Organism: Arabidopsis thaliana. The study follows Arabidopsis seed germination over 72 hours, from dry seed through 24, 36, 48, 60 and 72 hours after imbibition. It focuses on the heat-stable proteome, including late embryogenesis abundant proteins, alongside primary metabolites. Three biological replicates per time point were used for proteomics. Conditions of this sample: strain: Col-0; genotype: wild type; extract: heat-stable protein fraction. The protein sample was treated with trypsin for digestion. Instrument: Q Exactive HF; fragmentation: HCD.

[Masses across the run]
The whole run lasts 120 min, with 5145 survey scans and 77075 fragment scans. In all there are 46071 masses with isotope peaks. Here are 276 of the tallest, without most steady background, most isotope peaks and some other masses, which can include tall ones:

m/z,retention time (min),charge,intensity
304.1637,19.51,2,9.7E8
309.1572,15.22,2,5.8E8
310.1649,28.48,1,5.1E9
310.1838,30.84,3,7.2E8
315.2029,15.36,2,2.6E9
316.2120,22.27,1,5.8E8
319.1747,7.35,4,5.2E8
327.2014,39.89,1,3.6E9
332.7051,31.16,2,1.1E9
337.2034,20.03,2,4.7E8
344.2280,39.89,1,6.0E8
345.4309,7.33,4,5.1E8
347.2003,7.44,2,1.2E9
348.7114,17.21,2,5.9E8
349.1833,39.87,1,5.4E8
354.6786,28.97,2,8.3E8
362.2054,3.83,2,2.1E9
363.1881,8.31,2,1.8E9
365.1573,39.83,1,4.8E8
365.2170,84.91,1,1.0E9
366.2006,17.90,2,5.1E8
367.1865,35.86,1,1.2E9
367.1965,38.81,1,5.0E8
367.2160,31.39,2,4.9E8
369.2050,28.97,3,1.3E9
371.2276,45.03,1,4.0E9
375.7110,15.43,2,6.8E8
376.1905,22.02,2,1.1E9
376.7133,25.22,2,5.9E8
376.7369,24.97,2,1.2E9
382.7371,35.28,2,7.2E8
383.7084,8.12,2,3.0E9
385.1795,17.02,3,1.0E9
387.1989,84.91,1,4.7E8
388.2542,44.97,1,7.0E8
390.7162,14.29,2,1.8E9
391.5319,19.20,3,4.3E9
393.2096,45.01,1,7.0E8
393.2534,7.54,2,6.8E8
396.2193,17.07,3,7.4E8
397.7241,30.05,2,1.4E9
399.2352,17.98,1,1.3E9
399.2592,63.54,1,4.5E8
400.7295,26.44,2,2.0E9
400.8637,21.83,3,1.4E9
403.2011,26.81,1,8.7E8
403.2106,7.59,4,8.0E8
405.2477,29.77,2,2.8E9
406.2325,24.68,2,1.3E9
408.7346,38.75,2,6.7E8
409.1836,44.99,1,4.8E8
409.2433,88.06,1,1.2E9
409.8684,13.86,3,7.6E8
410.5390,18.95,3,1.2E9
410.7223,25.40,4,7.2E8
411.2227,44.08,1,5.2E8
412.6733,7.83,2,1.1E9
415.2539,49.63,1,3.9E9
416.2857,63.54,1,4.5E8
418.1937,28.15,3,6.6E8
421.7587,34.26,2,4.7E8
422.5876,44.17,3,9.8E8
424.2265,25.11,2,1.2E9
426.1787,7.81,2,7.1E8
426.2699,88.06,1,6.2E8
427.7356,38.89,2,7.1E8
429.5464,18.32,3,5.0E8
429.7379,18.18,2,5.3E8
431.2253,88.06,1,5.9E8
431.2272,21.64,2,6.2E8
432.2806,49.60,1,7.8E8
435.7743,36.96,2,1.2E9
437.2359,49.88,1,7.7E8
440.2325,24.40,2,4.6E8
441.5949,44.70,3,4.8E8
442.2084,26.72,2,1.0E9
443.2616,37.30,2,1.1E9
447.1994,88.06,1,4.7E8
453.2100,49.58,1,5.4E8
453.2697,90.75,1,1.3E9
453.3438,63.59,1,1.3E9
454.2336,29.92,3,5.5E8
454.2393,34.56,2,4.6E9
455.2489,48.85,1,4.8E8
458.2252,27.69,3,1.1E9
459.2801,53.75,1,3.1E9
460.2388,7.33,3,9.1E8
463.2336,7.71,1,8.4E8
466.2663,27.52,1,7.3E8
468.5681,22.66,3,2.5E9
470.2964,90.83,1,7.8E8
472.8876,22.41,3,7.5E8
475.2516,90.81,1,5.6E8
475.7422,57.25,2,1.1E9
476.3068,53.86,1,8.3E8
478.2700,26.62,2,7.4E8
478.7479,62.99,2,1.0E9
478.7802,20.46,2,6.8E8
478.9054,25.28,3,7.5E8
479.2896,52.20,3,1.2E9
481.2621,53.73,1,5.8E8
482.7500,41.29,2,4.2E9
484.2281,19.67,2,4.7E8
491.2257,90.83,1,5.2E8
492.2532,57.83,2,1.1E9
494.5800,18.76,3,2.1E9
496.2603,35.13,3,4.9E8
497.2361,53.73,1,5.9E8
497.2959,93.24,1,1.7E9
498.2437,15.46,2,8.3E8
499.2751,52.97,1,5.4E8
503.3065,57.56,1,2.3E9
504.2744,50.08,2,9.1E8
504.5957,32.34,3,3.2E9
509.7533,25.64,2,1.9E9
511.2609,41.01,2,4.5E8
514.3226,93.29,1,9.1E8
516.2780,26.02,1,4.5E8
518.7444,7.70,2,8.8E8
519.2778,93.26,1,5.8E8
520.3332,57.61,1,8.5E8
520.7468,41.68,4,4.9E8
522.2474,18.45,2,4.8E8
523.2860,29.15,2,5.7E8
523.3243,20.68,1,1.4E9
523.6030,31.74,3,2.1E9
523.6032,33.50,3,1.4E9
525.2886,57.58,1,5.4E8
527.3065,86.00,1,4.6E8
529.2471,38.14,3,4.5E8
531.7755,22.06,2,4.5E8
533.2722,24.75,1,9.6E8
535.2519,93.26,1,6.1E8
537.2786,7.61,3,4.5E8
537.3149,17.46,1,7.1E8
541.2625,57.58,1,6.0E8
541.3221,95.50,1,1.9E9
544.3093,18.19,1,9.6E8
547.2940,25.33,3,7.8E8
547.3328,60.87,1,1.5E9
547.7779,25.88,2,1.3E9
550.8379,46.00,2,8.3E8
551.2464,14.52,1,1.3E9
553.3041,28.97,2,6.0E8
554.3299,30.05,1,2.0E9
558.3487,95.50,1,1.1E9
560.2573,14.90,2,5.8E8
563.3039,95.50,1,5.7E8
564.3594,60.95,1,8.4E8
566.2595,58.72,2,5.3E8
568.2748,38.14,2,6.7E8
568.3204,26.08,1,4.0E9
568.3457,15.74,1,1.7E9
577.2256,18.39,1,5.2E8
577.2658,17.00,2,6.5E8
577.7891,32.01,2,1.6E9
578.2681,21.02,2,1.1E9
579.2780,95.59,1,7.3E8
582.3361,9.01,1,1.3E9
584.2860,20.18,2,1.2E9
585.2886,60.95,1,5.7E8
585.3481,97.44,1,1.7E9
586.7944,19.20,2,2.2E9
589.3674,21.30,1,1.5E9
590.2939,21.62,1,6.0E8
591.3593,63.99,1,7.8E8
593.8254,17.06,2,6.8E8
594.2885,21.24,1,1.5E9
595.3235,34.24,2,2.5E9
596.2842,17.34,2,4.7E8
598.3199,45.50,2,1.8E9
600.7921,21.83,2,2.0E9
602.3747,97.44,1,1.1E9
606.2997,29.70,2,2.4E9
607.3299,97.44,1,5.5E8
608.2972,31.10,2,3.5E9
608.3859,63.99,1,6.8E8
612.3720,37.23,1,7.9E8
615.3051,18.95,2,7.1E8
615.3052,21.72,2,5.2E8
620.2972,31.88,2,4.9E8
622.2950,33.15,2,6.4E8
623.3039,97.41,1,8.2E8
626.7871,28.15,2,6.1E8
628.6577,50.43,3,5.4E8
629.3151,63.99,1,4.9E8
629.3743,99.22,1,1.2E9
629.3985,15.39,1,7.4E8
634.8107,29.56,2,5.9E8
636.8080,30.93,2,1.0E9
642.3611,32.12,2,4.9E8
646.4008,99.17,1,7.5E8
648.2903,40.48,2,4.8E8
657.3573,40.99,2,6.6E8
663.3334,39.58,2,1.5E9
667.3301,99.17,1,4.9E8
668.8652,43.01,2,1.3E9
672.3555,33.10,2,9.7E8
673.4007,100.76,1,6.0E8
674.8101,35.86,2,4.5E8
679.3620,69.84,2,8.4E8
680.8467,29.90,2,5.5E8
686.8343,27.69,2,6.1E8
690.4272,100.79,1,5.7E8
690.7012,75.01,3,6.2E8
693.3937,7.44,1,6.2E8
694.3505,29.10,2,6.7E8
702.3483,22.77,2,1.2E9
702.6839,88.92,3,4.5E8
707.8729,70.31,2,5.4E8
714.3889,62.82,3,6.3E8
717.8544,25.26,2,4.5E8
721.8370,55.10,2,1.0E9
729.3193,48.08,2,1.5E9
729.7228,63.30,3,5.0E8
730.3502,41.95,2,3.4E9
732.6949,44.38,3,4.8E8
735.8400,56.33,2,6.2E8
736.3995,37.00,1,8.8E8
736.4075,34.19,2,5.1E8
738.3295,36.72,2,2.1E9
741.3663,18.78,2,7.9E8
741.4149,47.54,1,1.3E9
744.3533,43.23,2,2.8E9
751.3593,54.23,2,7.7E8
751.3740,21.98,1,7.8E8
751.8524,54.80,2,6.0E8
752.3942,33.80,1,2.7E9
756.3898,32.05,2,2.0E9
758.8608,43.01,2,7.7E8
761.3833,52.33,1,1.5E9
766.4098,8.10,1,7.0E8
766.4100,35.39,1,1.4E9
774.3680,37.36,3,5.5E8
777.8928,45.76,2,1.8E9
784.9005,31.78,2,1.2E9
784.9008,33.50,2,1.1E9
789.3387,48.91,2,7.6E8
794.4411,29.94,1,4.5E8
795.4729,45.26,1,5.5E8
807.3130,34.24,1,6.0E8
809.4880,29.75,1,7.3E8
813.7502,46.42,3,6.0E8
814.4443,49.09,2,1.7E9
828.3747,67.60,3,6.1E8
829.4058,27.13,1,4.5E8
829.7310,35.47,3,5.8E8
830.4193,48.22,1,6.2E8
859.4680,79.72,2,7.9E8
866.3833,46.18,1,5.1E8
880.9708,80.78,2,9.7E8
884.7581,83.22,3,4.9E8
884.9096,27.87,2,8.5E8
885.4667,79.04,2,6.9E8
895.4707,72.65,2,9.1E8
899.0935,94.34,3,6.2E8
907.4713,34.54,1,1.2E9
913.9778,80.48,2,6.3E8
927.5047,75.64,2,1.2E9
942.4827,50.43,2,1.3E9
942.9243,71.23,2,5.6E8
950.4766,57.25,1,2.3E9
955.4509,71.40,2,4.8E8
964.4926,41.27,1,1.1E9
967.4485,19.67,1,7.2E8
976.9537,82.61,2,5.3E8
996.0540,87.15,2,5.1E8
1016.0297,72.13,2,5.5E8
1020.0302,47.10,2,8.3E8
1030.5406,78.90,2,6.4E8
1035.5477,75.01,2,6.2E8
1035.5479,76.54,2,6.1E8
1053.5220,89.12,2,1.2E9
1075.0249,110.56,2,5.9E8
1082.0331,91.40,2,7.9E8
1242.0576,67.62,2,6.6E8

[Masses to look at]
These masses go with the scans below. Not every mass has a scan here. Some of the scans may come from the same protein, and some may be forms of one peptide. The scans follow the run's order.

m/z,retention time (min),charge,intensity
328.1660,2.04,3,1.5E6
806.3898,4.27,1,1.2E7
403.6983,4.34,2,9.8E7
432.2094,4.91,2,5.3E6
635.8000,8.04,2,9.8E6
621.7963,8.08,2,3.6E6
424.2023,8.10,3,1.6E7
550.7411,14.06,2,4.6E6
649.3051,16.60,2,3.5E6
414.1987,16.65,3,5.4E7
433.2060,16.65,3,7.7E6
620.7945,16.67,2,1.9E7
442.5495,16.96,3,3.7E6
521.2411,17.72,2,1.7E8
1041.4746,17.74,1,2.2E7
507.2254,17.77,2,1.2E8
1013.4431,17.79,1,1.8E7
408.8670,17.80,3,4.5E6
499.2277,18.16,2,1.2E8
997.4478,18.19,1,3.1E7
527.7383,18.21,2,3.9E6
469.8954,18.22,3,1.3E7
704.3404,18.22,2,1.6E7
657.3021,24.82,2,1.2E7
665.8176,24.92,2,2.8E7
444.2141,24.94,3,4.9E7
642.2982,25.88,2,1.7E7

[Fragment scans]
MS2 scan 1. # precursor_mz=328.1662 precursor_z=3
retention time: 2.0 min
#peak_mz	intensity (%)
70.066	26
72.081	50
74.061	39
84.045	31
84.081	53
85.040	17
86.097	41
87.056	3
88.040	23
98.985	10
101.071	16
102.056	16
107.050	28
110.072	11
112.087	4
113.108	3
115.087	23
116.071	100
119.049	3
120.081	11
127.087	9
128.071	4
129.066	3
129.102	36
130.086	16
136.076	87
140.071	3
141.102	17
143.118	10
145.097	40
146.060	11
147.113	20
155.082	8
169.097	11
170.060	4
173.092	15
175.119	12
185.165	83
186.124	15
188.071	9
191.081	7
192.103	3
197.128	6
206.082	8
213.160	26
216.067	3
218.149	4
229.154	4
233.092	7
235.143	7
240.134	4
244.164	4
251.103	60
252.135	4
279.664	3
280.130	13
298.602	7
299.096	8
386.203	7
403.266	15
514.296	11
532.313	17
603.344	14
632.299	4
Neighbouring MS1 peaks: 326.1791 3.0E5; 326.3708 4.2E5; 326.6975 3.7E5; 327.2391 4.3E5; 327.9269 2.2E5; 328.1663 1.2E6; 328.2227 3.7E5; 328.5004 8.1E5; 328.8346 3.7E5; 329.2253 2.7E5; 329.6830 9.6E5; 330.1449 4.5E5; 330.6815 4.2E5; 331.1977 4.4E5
Best hit: DYTAEK(+57.02)AK
Chance of being right: 70%
Protein: Late embryogenesis abundant protein At3g53040 (At3g53040, Q9LF88), if the peptide is right
What each peak is: y1 at 147.113; y1++ at 74.061; y2 at 218.149; y3 at 403.266; y4 at 532.313; y5 at 603.344; y1-H2O at 129.102; y1-NH3 at 130.086; y4-H2O at 514.296; a1 at 88.040; a2 at 251.103; int. AEK(+57.02) at 386.203; imm(E-H2O) at 84.045; imm(K-NH3) at 84.081; imm(E) at 102.056; imm(Y) at 136.076

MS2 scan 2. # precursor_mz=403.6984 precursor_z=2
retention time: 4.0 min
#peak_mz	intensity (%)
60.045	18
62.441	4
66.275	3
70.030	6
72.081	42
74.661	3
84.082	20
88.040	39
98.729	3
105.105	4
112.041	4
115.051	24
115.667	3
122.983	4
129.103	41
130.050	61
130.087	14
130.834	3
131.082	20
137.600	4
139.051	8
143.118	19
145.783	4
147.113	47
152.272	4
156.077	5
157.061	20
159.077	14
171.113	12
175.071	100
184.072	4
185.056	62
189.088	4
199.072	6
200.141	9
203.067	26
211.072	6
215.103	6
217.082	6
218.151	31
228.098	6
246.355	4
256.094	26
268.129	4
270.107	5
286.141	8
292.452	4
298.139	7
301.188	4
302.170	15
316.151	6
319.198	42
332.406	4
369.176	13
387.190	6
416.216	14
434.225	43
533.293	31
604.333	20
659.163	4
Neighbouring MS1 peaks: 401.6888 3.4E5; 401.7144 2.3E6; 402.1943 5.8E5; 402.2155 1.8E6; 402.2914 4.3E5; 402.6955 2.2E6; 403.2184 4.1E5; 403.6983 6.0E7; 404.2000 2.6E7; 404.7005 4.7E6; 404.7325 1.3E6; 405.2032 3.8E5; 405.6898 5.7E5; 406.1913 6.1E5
Best hit: DSAVDTAK
Chance of being right: 99%
Protein: Late embryogenesis abundant protein At3g53040 (At3g53040, Q9LF88)
What each peak is: y1 at 147.113; y2 at 218.151; y3 at 319.198; y4 at 434.225; y5 at 533.293; y6 at 604.333; b2 at 203.067; y1-H2O at 129.103; y1-NH3 at 130.087; y2-H2O at 200.141; y3-H2O at 301.188; y3-NH3 at 302.170; y4-H2O at 416.216; b2-H2O at 185.056; b3-H2O at 256.094; a1 at 88.040; a2 at 175.071; int. SA-CO at 131.082; int. AV-CO at 143.118; int. SA at 159.077; int. AV at 171.113; int. DT-CO at 189.088; int. DT-H2O at 199.072; int. VD at 215.103; int. DT at 217.082; int. AVD at 286.141; int. VDT-H2O at 298.139; int. VDT at 316.151; int. AVDT at 387.190; imm(S) at 60.045; imm(V) at 72.081; imm(K-NH3) at 84.082

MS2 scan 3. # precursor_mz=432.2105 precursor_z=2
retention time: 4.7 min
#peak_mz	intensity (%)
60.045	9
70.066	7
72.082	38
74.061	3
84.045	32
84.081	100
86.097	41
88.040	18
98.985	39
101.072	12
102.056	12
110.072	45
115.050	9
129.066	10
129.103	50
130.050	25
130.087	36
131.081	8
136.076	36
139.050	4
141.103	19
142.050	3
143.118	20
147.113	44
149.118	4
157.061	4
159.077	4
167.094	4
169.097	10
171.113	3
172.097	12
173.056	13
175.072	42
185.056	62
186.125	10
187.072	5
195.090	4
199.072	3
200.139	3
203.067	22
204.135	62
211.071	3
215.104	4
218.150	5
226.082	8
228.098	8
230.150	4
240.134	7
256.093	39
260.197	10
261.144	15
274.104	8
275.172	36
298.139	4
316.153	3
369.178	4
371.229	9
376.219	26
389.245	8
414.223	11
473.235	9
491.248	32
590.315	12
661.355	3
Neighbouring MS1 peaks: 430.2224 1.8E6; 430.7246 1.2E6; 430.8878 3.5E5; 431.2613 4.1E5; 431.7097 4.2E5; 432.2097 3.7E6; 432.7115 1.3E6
Best hit: no confident match

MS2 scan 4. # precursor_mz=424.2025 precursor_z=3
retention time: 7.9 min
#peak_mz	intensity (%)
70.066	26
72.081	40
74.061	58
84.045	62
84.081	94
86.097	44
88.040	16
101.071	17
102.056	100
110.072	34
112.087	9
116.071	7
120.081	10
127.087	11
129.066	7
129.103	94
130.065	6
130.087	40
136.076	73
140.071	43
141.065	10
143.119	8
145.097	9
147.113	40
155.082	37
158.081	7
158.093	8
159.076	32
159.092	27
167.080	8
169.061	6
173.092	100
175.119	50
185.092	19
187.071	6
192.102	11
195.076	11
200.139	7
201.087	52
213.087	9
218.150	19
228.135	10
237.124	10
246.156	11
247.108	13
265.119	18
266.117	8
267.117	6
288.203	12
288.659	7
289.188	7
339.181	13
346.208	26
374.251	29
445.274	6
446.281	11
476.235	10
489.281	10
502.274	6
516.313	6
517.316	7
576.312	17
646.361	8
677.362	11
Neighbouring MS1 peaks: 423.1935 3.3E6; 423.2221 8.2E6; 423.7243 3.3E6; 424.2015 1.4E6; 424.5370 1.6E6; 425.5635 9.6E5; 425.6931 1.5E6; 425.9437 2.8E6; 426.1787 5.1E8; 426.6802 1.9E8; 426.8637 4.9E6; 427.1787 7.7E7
Best hit: ETAEYTSDKAR
Chance of being right: 99%
Protein: Late embryogenesis abundant protein At3g53040 (At3g53040, Q9LF88)
What each peak is: y1 at 175.119; y2 at 246.156; y3 at 374.251; y4 at 489.281; y5 at 576.312; y5++ at 288.659; y6 at 677.362; y6++ at 339.181; y1-NH3 at 158.093; y8-H2O++ at 476.235; b2-H2O at 213.087; a1 at 102.056; imm(T) at 74.061; imm(E-H2O) at 84.045; imm(K-NH3) at 84.081; imm(D) at 88.040; imm(R-NH3) at 112.087; imm(Y) at 136.076

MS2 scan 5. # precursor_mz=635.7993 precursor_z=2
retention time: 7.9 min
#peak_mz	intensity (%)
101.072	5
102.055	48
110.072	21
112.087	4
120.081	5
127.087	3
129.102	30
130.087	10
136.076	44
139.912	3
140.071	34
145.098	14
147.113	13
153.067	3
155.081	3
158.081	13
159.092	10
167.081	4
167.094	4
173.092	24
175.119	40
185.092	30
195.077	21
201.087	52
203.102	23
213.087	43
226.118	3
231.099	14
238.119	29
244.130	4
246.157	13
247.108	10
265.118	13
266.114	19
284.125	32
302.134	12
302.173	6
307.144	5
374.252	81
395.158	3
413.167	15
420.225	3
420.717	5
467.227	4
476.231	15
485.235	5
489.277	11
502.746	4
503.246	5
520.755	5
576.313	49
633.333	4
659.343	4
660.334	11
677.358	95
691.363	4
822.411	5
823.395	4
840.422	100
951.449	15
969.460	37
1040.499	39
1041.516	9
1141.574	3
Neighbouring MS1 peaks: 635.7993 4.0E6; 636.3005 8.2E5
The same neutral mass as scan 4, in a different charge state and at about the same time. The peaks in common include scan 4's y1, y2, y3, y4, y5 and y6.
Best hit: ETAEYTSDKAR
Chance of being right: 99%
Protein: Late embryogenesis abundant protein At3g53040 (At3g53040, Q9LF88)
What each peak is: y1 at 175.119; y2 at 246.157; y3 at 374.252; y4 at 489.277; y5 at 576.313; y6 at 677.358; y7 at 840.422; y7++ at 420.717; y8 at 969.460; y8++ at 485.235; y9 at 1040.499; y9++ at 520.755; b2 at 231.099; b3 at 302.134; y6-H2O at 659.343; y6-NH3 at 660.334; y7-H2O at 822.411; y7-NH3 at 823.395; y8-H2O at 951.449; y8-H2O++ at 476.231; b2-H2O at 213.087; b3-H2O at 284.125; b4-H2O at 413.167; a1 at 102.055; a2 at 203.102; int. TA-CO at 145.098; int. TA-H2O at 155.081; int. TA at 173.092; int. AE at 201.087; int. DK at 244.130; int. YT-H2O at 247.108; int. YT at 265.118; imm(R-NH3) at 112.087; imm(Y) at 136.076

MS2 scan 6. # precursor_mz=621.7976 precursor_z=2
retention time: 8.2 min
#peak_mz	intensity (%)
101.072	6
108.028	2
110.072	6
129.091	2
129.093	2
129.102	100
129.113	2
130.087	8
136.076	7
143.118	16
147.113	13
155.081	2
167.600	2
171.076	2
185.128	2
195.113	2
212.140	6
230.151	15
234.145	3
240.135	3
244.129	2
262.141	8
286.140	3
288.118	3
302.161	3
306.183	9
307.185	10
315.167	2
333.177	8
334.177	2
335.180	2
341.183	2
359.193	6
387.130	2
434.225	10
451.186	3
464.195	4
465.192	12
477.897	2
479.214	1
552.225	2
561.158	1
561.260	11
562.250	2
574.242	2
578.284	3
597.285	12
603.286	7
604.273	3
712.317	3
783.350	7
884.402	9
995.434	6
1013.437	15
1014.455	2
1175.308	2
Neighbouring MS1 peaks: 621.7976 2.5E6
Best hit: TKETADYTADK
Chance of being right: 99%
Protein: Late embryogenesis abundant protein At3g53040 (At3g53040, Q9LF88)
What each peak is: y1 at 147.113; y2 at 262.141; y3 at 333.177; y4 at 434.225; y5 at 597.285; y6 at 712.317; y7 at 783.350; y8 at 884.402; y9 at 1013.437; b2 at 230.151; b3 at 359.193; y1-H2O at 129.102; y1-NH3 at 130.087; y2-H2O at 244.129; y3-H2O at 315.167; y9-H2O at 995.434; b2-H2O at 212.140; b3-H2O at 341.183; int. TAD at 288.118; int. TADY at 451.186; imm(Y) at 136.076

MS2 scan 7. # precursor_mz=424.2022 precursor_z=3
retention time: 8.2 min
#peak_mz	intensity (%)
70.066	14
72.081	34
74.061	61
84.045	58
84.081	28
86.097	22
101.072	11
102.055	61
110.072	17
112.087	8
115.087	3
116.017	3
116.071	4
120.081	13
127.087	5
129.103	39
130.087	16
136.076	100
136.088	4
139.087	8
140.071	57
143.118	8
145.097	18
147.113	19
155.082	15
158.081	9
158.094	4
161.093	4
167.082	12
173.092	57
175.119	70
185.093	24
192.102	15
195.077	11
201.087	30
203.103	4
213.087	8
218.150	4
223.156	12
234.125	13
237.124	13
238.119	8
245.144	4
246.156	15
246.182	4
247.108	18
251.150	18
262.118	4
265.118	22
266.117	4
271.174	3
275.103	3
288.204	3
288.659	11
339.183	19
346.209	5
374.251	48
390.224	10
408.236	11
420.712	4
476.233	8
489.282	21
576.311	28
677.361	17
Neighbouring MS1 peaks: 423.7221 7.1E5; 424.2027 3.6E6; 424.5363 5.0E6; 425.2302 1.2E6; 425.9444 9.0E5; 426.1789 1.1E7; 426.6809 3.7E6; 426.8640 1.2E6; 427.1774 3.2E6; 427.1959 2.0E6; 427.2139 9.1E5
Same neutral mass as scan 5, in a different charge state and at about the same time. Shared peaks include that scan's y1, y2, y3, y4, y5, y6 and y7++.
Best hit: ETAEYTSDKAR
Chance of being right: 99%
Protein: Late embryogenesis abundant protein At3g53040 (At3g53040, Q9LF88)
What each peak is: y1 at 175.119; y2 at 246.156; y3 at 374.251; y4 at 489.282; y4++ at 245.144; y5 at 576.311; y5++ at 288.659; y6 at 677.361; y6++ at 339.183; y7++ at 420.712; y1-NH3 at 158.094; y8-H2O++ at 476.233; b2-H2O at 213.087; a1 at 102.055; a2 at 203.103; imm(T) at 74.061; imm(E-H2O) at 84.045; imm(K-NH3) at 84.081; imm(R-NH3) at 112.087; imm(Y) at 136.076

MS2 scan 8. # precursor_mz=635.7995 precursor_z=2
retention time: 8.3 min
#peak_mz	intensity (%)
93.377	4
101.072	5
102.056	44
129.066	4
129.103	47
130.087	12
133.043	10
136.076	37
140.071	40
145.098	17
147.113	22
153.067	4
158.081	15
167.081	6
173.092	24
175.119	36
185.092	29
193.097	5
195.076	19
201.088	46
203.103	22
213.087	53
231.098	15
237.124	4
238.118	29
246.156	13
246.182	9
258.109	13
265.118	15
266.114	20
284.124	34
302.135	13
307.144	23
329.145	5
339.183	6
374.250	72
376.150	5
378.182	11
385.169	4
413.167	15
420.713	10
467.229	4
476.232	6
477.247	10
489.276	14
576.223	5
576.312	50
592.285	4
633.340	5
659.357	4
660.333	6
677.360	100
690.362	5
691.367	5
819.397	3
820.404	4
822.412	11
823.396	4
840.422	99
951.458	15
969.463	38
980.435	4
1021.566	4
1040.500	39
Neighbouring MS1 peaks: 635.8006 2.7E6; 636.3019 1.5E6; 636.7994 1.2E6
The same neutral mass as scan 7, at another charge and at about the same time. Shared peaks include scan 7's y1, y2, y3, y4, y5, y6, y6++ and y7++.
Best hit: ETAEYTSDKAR
Chance of being right: 99%
Protein: Late embryogenesis abundant protein At3g53040 (At3g53040, Q9LF88)
What each peak is: y1 at 175.119; y2 at 246.156; y3 at 374.250; y4 at 489.276; y5 at 576.312; y6 at 677.360; y6++ at 339.183; y7 at 840.422; y7++ at 420.713; y8 at 969.463; y9 at 1040.500; b2 at 231.098; b3 at 302.135; y6-NH3 at 660.333; y7-H2O at 822.412; y7-NH3 at 823.396; y8-H2O at 951.458; y8-H2O++ at 476.232; b2-H2O at 213.087; b3-H2O at 284.124; b4-H2O at 413.167; a1 at 102.056; a2 at 203.103; int. TA-CO at 145.098; int. TA at 173.092; int. AE at 201.088; int. YT-CO at 237.124; int. YT at 265.118; imm(Y) at 136.076

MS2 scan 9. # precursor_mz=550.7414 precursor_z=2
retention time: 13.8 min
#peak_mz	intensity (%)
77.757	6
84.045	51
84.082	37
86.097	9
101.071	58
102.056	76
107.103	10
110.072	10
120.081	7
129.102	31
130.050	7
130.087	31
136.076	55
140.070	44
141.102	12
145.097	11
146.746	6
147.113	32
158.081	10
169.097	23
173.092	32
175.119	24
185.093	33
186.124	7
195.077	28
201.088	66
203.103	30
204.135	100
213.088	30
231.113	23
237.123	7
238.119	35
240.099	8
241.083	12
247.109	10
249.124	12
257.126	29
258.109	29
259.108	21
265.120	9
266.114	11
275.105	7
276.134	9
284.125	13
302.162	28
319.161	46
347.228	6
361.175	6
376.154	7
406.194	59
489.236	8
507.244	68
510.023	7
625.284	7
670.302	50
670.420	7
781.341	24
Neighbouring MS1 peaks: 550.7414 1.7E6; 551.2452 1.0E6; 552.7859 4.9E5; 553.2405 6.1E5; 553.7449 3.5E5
Against scan 5, the neutral mass is about 170.12 Da lighter. Moved by the same mass: scan 5's y4 to 319.161 (y2 here), y5 to 406.194 (y3 here), y6 to 507.244 (y4 here), y7 to 670.302 (y5 here).
Best hit: ETAEYTSD(+57.02)K
Chance of being right: 75%
Protein: Late embryogenesis abundant protein At3g53040 (At3g53040, Q9LF88), if the peptide is right
What each peak is: y1 at 147.113; y2 at 319.161; y3 at 406.194; y4 at 507.244; y5 at 670.302; y1-H2O at 129.102; y1-NH3 at 130.087; y6-H2O at 781.341; b2-H2O at 213.088; b3-H2O at 284.125; a1 at 102.056; a2 at 203.103; imm(E-H2O) at 84.045; imm(K-NH3) at 84.082; imm(Y) at 136.076

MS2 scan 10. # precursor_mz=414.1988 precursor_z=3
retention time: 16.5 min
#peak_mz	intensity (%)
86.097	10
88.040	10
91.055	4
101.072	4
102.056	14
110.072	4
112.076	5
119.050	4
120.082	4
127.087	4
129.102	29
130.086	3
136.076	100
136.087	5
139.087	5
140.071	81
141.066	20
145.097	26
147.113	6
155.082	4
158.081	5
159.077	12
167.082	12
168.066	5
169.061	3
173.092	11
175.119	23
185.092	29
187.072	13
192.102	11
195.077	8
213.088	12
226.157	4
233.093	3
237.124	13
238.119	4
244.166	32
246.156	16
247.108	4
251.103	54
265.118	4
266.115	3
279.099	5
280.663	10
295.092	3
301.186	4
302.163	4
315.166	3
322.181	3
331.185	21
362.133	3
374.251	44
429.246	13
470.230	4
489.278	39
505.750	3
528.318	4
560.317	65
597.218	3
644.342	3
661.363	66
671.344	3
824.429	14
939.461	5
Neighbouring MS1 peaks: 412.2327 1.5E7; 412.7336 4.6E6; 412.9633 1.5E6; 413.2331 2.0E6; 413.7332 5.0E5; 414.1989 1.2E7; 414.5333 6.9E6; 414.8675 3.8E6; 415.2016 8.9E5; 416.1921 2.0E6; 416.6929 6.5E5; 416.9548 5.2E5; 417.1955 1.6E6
Best hit: ETADYTADKAR
Chance of being right: 99%
Protein: Late embryogenesis abundant protein At3g53040 (At3g53040, Q9LF88)
What each peak is: y1 at 175.119; y2 at 246.156; y3 at 374.251; y4 at 489.278; y5 at 560.317; y5++ at 280.663; y6 at 661.363; y6++ at 331.185; y7 at 824.429; y8 at 939.461; y8++ at 470.230; y9++ at 505.750; y6-NH3 at 644.342; y6-H2O++ at 322.181; b2-H2O at 213.088; a1 at 102.056; int. TA-CO at 145.097; int. TA-H2O at 155.082; int. AD-CO at 159.077; int. TA at 173.092; int. AD at 187.072; int. YT-CO at 237.124; int. YT-H2O at 247.108; int. DY-CO at 251.103; int. YT at 265.118; int. DY at 279.099; int. ADK at 315.166; imm(D) at 88.040; imm(Y) at 136.076

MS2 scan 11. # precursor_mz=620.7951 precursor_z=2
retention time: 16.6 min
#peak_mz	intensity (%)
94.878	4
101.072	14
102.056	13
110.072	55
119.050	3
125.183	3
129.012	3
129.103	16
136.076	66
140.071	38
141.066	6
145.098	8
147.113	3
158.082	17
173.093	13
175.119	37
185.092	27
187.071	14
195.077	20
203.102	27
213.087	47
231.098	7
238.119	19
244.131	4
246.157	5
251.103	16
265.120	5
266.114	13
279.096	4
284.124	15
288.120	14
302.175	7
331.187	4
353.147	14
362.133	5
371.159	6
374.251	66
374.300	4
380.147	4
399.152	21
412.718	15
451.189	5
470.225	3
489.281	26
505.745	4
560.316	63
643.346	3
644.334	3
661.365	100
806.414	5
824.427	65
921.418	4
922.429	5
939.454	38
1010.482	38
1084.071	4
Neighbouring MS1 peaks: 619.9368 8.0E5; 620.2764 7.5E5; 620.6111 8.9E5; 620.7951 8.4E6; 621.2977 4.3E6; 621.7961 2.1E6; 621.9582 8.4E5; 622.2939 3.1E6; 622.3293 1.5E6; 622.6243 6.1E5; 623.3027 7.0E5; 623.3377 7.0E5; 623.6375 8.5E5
The same neutral mass as scan 10, in a different charge state and at about the same time. The peaks in common include that scan's y4, y5, y6, y6++, y7, y8, y8++ and y9++.
Best hit: ETADYTADKAR
Chance of being right: 99%
Protein: Late embryogenesis abundant protein At3g53040 (At3g53040, Q9LF88)
What each peak is: y1 at 175.119; y2 at 246.157; y3 at 374.251; y4 at 489.281; y5 at 560.316; y6 at 661.365; y6++ at 331.187; y7 at 824.427; y7++ at 412.718; y8 at 939.454; y8++ at 470.225; y9 at 1010.482; y9++ at 505.745; b2 at 231.098; y6-H2O at 643.346; y6-NH3 at 644.334; y7-H2O at 806.414; y8-NH3 at 922.429; b2-H2O at 213.087; b3-H2O at 284.124; b4-H2O at 399.152; a1 at 102.056; a2 at 203.102; int. TA-CO at 145.098; int. TA at 173.093; int. AD at 187.071; int. DK at 244.131; int. DY-CO at 251.103; int. YT at 265.120; int. DY at 279.096; int. TAD at 288.120; int. DYT-H2O at 362.133; int. DYT at 380.147; imm(Y) at 136.076

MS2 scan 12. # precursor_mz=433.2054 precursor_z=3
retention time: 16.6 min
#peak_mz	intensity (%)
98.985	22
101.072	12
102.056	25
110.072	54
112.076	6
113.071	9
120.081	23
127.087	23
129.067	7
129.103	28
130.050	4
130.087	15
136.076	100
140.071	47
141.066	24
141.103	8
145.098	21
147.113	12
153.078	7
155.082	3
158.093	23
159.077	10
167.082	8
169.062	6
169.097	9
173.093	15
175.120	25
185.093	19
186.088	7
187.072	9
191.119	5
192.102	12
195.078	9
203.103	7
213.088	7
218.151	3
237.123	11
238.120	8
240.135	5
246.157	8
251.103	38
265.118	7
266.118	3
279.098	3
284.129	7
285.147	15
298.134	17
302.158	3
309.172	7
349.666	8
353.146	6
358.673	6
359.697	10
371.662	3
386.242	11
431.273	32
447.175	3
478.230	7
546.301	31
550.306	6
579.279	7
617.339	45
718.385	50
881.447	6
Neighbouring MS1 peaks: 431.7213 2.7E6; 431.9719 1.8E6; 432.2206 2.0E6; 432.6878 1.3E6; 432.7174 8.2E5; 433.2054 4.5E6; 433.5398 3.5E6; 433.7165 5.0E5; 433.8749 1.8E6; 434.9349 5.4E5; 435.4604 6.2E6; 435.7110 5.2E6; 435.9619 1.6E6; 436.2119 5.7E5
Compared with scan 11, the neutral mass is about 57.02 Da heavier. The peaks in common include scan 11's y1 and y2. Moved by the same mass, divided by the ion's charge: scan 11's y3 to 431.273, y4 to 546.301, y5 to 617.339, y6 to 718.385, y6++ to 359.697.
Best hit: ETADYTADK(+57.02)AR
Chance of being right: 90%
Protein: Late embryogenesis abundant protein At3g53040 (At3g53040, Q9LF88)
What each peak is: y1 at 175.120; y2 at 246.157; y3 at 431.273; y4 at 546.301; y5 at 617.339; y5++ at 309.172; y6 at 718.385; y6++ at 359.697; y7 at 881.447; y1-NH3 at 158.093; b2-H2O at 213.088; a1 at 102.056; a2 at 203.103; imm(Y) at 136.076

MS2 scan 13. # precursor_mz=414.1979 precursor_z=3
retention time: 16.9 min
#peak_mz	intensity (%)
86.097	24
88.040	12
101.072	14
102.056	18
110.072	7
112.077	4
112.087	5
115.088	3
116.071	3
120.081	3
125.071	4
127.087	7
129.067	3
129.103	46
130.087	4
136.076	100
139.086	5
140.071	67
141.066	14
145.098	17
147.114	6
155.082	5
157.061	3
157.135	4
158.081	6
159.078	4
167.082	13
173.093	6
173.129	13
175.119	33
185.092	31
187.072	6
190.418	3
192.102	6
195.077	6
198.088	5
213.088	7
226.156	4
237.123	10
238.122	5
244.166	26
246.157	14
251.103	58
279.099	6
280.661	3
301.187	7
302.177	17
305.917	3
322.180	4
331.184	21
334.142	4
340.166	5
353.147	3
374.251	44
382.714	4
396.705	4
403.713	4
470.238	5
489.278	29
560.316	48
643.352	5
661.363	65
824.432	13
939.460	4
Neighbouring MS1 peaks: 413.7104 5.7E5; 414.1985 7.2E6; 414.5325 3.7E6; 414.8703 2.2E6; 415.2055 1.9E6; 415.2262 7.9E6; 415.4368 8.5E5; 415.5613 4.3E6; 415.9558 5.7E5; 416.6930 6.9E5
Same precursor as scan 10 and at about the same time. Shared peaks include scan 10's y3, y4, y5, y5++, y6, y6++, y7 and y8.
Best hit: ETADYTADKAR
Chance of being right: 99%
Protein: Late embryogenesis abundant protein At3g53040 (At3g53040, Q9LF88)
What each peak is: y1 at 175.119; y2 at 246.157; y3 at 374.251; y4 at 489.278; y5 at 560.316; y5++ at 280.661; y6 at 661.363; y6++ at 331.184; y7 at 824.432; y8 at 939.460; y6-H2O at 643.352; y6-H2O++ at 322.180; y7-H2O++ at 403.713; b2-H2O at 213.088; a1 at 102.056; int. TA-CO at 145.098; int. TA-H2O at 155.082; int. AD-CO at 159.078; int. TA at 173.093; int. AD at 187.072; int. DY-CO at 251.103; int. DY at 279.099; imm(D) at 88.040; imm(R-NH3) at 112.087; imm(Y) at 136.076

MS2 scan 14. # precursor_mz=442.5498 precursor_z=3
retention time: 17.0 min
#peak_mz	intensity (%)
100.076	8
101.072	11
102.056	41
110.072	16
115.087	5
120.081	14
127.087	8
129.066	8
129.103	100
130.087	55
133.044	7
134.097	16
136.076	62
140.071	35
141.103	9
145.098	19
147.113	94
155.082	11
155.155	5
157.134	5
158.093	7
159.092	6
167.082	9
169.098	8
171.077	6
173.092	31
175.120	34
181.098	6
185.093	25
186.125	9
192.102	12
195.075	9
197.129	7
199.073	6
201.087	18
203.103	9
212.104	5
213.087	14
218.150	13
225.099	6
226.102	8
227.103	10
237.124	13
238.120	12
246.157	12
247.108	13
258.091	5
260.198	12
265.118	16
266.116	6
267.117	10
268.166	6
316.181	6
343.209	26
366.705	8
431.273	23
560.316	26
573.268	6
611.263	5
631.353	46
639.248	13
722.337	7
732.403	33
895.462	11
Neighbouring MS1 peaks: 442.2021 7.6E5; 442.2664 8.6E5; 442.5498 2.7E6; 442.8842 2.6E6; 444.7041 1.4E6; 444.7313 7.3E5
Best hit: ETAEYTAEK(+57.02)AR
Chance of being right: 75%
Protein: Late embryogenesis abundant protein At3g53040 (At3g53040, Q9LF88), if the peptide is right
What each peak is: y1 at 175.120; y2 at 246.157; y3 at 431.273; y4 at 560.316; y5 at 631.353; y5++ at 316.181; y6 at 732.403; y6++ at 366.705; y7 at 895.462; y1-NH3 at 158.093; b2-H2O at 213.087; a1 at 102.056; a2 at 203.103; imm(Y) at 136.076

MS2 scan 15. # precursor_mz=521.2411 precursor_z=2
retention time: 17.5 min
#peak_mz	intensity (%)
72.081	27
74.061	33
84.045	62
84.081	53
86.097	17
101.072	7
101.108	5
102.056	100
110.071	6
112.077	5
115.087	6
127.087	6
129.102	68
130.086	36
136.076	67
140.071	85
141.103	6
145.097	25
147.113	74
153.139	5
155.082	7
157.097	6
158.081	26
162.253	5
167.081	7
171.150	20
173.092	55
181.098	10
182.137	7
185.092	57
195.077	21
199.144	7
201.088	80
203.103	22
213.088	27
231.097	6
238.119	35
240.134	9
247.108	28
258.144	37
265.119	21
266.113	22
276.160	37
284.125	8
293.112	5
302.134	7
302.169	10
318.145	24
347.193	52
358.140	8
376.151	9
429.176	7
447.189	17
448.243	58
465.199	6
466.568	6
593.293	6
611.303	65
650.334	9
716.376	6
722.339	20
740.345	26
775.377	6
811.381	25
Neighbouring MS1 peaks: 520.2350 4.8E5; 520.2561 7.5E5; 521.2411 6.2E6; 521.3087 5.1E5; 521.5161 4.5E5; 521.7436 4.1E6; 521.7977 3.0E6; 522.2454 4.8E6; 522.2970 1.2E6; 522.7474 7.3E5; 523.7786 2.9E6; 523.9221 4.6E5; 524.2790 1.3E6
Best hit: ETAEYTAEK
Chance of being right: 99%
Protein: Late embryogenesis abundant protein At3g53040 (At3g53040, Q9LF88)
What each peak is: y1 at 147.113; y2 at 276.160; y3 at 347.193; y4 at 448.243; y5 at 611.303; y6 at 740.345; y7 at 811.381; b2 at 231.097; b3 at 302.134; y1-H2O at 129.102; y1-NH3 at 130.086; y2-H2O at 258.144; y5-H2O at 593.293; y6-H2O at 722.339; b2-H2O at 213.088; b3-H2O at 284.125; a1 at 102.056; a2 at 203.103; int. TA-CO at 145.097; int. TA-H2O at 155.082; int. TA at 173.092; int. AE at 201.088; int. YT-H2O at 247.108; int. YT at 265.119; int. EY at 293.112; int. TAEY at 465.199; imm(T) at 74.061; imm(E-H2O) at 84.045; imm(K-NH3) at 84.081; imm(K) at 101.108; imm(Y) at 136.076

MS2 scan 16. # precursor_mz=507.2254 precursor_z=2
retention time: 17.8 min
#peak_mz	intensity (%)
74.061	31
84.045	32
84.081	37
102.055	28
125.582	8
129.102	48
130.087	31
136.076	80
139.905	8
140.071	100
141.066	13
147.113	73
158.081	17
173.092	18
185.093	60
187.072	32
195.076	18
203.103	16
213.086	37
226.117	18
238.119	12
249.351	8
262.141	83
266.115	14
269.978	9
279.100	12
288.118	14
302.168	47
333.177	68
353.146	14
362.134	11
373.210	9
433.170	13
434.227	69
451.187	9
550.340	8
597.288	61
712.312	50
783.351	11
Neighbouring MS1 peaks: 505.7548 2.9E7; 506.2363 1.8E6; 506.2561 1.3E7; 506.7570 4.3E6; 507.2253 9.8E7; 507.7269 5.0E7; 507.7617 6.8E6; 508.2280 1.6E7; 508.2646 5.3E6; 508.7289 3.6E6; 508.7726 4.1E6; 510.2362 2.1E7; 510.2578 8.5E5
Compared with scan 13, the neutral mass is about 227.14 Da lighter. Moved by the same mass: scan 13's y3 to 147.113 (y1 here), y4 to 262.141 (y2 here), y5 to 333.177 (y3 here), y6 to 434.227 (y4 here), y7 to 597.288 (y5 here).
Best hit: ETADYTADK
Chance of being right: 99%
Protein: Late embryogenesis abundant protein At3g53040 (At3g53040, Q9LF88)
What each peak is: y1 at 147.113; y2 at 262.141; y3 at 333.177; y4 at 434.227; y5 at 597.288; y6 at 712.312; y7 at 783.351; y1-H2O at 129.102; y1-NH3 at 130.087; b2-H2O at 213.086; a1 at 102.055; a2 at 203.103; int. TA at 173.092; int. AD at 187.072; int. DY at 279.100; int. TAD at 288.118; imm(T) at 74.061; imm(E-H2O) at 84.045; imm(K-NH3) at 84.081; imm(Y) at 136.076

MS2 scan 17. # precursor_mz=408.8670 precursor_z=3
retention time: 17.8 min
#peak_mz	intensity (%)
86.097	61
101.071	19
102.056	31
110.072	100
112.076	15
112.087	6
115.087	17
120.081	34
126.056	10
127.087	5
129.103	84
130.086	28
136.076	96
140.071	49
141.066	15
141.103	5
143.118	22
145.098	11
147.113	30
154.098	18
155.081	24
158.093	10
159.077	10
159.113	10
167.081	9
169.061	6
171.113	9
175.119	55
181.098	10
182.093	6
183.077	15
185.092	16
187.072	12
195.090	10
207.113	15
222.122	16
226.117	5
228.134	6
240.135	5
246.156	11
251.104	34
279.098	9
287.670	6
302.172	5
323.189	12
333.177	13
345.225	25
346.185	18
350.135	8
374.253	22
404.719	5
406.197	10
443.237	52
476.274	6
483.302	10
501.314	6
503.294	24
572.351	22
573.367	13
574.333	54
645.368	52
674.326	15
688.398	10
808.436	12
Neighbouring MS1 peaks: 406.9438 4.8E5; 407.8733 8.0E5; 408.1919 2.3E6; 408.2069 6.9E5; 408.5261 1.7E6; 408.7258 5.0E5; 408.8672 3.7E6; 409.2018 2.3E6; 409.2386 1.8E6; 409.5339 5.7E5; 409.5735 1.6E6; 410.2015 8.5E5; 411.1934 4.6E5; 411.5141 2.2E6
Best hit: ETADYAAEKAR
Chance of being right: 99%
Protein: Late embryogenesis abundant protein At3g53040 (At3g53040, Q9LF88)
What each peak is: y1 at 175.119; y2 at 246.156; y3 at 374.253; y4 at 503.294; y5 at 574.333; y5++ at 287.670; y6 at 645.368; y6++ at 323.189; y7 at 808.436; y7++ at 404.719; y1-NH3 at 158.093; a1 at 102.056; int. ADY at 350.135; imm(R-NH3) at 112.087; imm(Y) at 136.076

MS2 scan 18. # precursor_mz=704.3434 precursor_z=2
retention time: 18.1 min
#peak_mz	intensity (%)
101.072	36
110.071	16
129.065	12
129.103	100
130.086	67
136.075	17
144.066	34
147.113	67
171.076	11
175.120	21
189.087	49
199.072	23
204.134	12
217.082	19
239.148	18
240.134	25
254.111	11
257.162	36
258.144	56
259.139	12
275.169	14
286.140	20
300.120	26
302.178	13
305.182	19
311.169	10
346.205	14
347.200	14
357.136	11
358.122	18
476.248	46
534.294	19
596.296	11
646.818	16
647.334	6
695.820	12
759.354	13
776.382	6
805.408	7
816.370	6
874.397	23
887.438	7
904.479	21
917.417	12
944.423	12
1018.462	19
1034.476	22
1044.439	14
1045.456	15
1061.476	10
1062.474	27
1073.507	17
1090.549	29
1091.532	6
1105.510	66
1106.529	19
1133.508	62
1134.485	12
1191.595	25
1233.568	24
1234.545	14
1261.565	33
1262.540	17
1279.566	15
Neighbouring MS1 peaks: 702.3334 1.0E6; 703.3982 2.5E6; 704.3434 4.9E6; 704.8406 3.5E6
Best hit: DTTGEVRDSTAQK
Chance of being right: 90%
Protein: Late embryogenesis abundant protein At3g53040 (At3g53040, Q9LF88)
What each peak is: y1 at 147.113; y2 at 275.169; y3 at 346.205; y5 at 534.294; y7 at 805.408; y8 at 904.479; y10 at 1090.549; y11 at 1191.595; y11++ at 596.296; y12++ at 646.818; b2 at 217.082; b7 at 759.354; b8 at 874.397; b10 at 1062.474; b11 at 1133.508; b12 at 1261.565; y1-H2O at 129.103; y1-NH3 at 130.086; y2-H2O at 257.162; y2-NH3 at 258.144; y10-NH3 at 1073.507; b2-H2O at 199.072; b3-H2O at 300.120; b4-H2O at 357.136; b10-H2O at 1044.439; b10-NH3 at 1045.456; a2 at 189.087; a10 at 1034.476; a11 at 1105.510; a12 at 1233.568; precursor-NH3++ at 695.820; int. GEV at 286.140; imm(Q) at 101.072

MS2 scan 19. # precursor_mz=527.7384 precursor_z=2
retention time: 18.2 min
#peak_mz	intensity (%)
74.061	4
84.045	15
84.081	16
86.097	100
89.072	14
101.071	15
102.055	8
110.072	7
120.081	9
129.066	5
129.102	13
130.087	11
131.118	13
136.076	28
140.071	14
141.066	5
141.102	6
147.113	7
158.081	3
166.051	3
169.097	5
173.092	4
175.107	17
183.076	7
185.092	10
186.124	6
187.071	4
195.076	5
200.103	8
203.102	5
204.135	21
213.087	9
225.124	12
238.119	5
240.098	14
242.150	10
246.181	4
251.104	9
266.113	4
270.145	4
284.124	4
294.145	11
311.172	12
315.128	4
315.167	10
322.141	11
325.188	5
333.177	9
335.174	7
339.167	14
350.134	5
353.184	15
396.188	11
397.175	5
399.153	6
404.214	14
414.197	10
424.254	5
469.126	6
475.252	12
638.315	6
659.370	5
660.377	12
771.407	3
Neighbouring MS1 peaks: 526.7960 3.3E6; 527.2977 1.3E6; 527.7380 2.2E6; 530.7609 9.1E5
Compared with scan 17, this peptide measures about 170.12 Da lighter. Shifted by that mass: scan 17's y4 to 333.177 (y2 here), y5 to 404.214 (y3 here), y6 to 475.252 (y4 here), y7 to 638.315 (y5 here).
Best hit: ETADYAAE(+57.02)K
Chance of being right: 75%
Protein: Late embryogenesis abundant protein At3g53040 (At3g53040, Q9LF88), if the peptide is right
What each peak is: y1 at 147.113; y2 at 333.177; y3 at 404.214; y4 at 475.252; y5 at 638.315; y1-H2O at 129.102; y1-NH3 at 130.087; y2-H2O at 315.167; b2-H2O at 213.087; b3-H2O at 284.124; b4-H2O at 399.153; a1 at 102.055; a2 at 203.102; imm(T) at 74.061; imm(E-H2O) at 84.045; imm(K-NH3) at 84.081; imm(Y) at 136.076

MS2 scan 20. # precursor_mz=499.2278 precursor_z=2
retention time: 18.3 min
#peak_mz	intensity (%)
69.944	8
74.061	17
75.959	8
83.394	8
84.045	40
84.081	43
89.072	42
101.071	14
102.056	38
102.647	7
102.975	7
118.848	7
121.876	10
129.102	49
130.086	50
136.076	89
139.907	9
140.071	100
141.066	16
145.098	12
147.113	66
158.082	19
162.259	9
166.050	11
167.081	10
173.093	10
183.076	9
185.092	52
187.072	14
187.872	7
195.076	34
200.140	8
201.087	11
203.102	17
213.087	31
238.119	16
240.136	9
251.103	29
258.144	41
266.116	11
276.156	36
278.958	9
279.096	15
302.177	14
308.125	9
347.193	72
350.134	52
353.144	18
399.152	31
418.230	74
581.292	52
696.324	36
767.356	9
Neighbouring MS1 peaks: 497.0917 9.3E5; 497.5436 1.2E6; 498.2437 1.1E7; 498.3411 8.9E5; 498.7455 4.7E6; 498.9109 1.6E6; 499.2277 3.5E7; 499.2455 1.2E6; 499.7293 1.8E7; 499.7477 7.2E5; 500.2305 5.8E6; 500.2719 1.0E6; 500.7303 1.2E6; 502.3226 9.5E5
Compared with scan 17, the neutral mass is about 227.14 Da lighter. Moved by the same mass: scan 17's y3 to 147.113 (y1 here), y4 to 276.156 (y2 here), y5 to 347.193 (y3 here), y6 to 418.230 (y4 here), y7 to 581.292 (y5 here).
Best hit: ETADYAAEK
Chance of being right: 99%
Protein: Late embryogenesis abundant protein At3g53040 (At3g53040, Q9LF88)
What each peak is: y1 at 147.113; y2 at 276.156; y3 at 347.193; y4 at 418.230; y5 at 581.292; y6 at 696.324; y7 at 767.356; y1-H2O at 129.102; y1-NH3 at 130.086; y2-H2O at 258.144; b2-H2O at 213.087; b4-H2O at 399.152; a1 at 102.056; a2 at 203.102; int. TA-CO at 145.098; int. TA at 173.093; int. AE-H2O at 183.076; int. AD at 187.072; int. AE at 201.087; int. DY-CO at 251.103; int. DY at 279.096; int. ADY at 350.134; imm(T) at 74.061; imm(E-H2O) at 84.045; imm(K-NH3) at 84.081; imm(Y) at 136.076

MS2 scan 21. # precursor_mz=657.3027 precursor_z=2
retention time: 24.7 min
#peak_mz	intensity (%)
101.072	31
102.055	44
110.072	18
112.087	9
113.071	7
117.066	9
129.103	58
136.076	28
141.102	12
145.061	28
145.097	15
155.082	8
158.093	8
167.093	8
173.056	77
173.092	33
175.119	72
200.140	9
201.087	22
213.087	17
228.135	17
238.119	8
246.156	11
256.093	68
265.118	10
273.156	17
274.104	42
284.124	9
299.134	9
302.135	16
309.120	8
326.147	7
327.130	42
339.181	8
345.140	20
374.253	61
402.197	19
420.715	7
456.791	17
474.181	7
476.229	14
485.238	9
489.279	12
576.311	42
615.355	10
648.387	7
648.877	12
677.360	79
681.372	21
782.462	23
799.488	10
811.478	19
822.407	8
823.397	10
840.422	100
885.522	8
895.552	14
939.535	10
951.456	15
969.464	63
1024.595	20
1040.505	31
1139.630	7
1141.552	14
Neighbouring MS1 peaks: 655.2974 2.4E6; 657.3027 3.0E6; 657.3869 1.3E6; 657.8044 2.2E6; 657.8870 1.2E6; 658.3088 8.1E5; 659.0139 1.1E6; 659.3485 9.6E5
Against scan 4, this peptide measures about 43.01 Da heavier. Shared peaks include scan 4's y1, y2, y3, y4, y5, y6 and y6++.
Best hit: (+43.01)-ETAEYTSDKAR
Chance of being right: 90%
Protein: Late embryogenesis abundant protein At3g53040 (At3g53040, Q9LF88)
What each peak is: y1 at 175.119; y2 at 246.156; y3 at 374.253; y4 at 489.279; y5 at 576.311; y6 at 677.360; y6++ at 339.181; y7 at 840.422; y7++ at 420.715; y8 at 969.464; y8++ at 485.238; y9 at 1040.505; y10 at 1141.552; b1 at 173.056; b2 at 274.104; b3 at 345.140; b4 at 474.181; y1-NH3 at 158.093; y7-H2O at 822.407; y7-NH3 at 823.397; y8-H2O at 951.456; y8-H2O++ at 476.229; b2-H2O at 256.093; b3-H2O at 327.130; a1 at 145.061; int. TA-CO at 145.097; int. TA-H2O at 155.082; int. TA at 173.092; int. KA at 200.140; int. AE at 201.087; int. YT at 265.118; int. TAE-H2O at 284.124; int. TAE at 302.135; int. SDKA at 402.197; imm(E) at 102.055; imm(R-NH3) at 112.087; imm(Y) at 136.076

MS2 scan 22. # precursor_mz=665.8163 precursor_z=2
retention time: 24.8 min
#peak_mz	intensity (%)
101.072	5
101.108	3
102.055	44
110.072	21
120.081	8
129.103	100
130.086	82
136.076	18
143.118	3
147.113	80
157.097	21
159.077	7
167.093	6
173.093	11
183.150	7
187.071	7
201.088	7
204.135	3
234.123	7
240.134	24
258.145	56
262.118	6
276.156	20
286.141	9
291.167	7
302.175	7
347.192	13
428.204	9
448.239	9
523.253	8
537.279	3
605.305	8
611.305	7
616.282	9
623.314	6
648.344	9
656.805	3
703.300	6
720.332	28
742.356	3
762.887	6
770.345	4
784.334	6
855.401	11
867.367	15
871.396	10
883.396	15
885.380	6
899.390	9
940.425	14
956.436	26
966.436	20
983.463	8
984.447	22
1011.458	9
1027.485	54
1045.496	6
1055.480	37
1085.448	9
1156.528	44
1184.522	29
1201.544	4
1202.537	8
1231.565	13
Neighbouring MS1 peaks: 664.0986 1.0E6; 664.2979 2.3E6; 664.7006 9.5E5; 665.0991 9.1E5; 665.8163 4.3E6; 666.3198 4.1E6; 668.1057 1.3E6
Best hit: VGEYRDYTAEK
Chance of being right: 99%
Protein: Late embryogenesis abundant protein At3g53040 (At3g53040, Q9LF88)
What each peak is: y1 at 147.113; y2 at 276.156; y3 at 347.192; y4 at 448.239; y5 at 611.305; y8 at 1045.496; y8++ at 523.253; y10 at 1231.565; y10++ at 616.282; b2 at 157.097; b3 at 286.141; b5 at 605.305; b6 at 720.332; b7 at 883.396; b8 at 984.447; b9 at 1055.480; b10 at 1184.522; y1-NH3 at 130.086; y8-H2O at 1027.485; y9-H2O at 1156.528; b6-NH3 at 703.300; b8-H2O at 966.436; a2 at 129.103; a3 at 258.145; a7 at 855.401; int. GE-CO at 159.077; int. TA at 173.093; int. GE at 187.071; int. AE at 201.088; imm(K) at 101.108; imm(E) at 102.055; imm(Y) at 136.076

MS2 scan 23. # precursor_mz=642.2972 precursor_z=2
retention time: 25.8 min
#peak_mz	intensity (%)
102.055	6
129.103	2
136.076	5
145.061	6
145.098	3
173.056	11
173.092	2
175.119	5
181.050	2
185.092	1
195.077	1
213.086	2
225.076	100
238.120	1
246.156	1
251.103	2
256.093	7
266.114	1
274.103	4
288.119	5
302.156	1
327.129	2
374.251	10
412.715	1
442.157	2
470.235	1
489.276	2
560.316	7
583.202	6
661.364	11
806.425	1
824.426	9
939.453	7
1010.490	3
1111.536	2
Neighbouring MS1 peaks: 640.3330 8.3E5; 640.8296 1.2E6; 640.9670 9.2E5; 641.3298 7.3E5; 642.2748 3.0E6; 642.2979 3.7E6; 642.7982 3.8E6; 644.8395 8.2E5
Compared with scan 11, the neutral mass is about 43.00 Da heavier. Recurring here: that scan's y4, y5, y6, y7, y7++, y8, y8++ and y9. Shifted by that mass: that scan's b2 to 274.103.
Best hit: (+43.01)-ETADYTADKAR
Chance of being right: 85%
Protein: Late embryogenesis abundant protein At3g53040 (At3g53040, Q9LF88)
What each peak is: y1 at 175.119; y2 at 246.156; y3 at 374.251; y4 at 489.276; y5 at 560.316; y6 at 661.364; y7 at 824.426; y7++ at 412.715; y8 at 939.453; y8++ at 470.235; y9 at 1010.490; y10 at 1111.536; b1 at 173.056; b2 at 274.103; b2-H2O at 256.093; b3-H2O at 327.129; b4-H2O at 442.157; a1 at 145.061; int. TA-CO at 145.098; int. TA at 173.092; int. TAD at 288.119; imm(E) at 102.055; imm(Y) at 136.076

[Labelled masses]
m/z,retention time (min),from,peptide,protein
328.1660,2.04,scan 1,DYTAEK(+57.02)AK (uncertain),"At3g53040, if the peptide is right"
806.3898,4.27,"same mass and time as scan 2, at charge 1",DSAVDTAK,At3g53040
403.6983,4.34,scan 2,DSAVDTAK,At3g53040
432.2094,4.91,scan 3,unlabelled,-
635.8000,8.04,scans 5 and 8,ETAEYTSDKAR,At3g53040
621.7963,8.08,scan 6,TKETADYTADK,At3g53040
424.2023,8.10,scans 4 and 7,ETAEYTSDKAR,At3g53040
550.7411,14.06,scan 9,ETAEYTSD(+57.02)K (uncertain),"At3g53040, if the peptide is right"
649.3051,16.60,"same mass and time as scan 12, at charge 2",ETADYTADK(+57.02)AR,At3g53040
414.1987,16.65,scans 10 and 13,ETADYTADKAR,At3g53040
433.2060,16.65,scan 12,ETADYTADK(+57.02)AR,At3g53040
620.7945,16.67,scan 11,ETADYTADKAR,At3g53040
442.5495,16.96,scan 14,ETAEYTAEK(+57.02)AR (uncertain),"At3g53040, if the peptide is right"
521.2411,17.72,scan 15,ETAEYTAEK,At3g53040
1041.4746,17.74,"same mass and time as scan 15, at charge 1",ETAEYTAEK,At3g53040
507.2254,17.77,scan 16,ETADYTADK,At3g53040
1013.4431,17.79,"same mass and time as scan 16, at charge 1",ETADYTADK,At3g53040
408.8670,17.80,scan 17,ETADYAAEKAR,At3g53040
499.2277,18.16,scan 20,ETADYAAEK,At3g53040
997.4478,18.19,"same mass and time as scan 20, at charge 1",ETADYAAEK,At3g53040
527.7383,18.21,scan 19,ETADYAAE(+57.02)K (uncertain),"At3g53040, if the peptide is right"
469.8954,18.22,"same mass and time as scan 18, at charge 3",DTTGEVRDSTAQK,At3g53040
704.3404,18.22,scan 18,DTTGEVRDSTAQK,At3g53040
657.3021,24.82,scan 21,(+43.01)-ETAEYTSDKAR,At3g53040
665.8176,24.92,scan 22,VGEYRDYTAEK,At3g53040
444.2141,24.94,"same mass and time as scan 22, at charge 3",VGEYRDYTAEK,At3g53040
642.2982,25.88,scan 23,(+43.01)-ETADYTADKAR,At3g53040

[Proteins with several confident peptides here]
- Scans 2, 4, 5, 6, 7, 8, 10, 11, 12, 13, 15, 16, 17, 18, 20, 21, 22 and 23: 10 peptides of Late embryogenesis abundant protein At3g53040 (At3g53040, Q9LF88). These scans cover residues 96-121, 133-143, 155-163, 221-231, 270-280 and 297-304 of its 479 residues. Scans 1, 9, 14 and 19 may belong here too.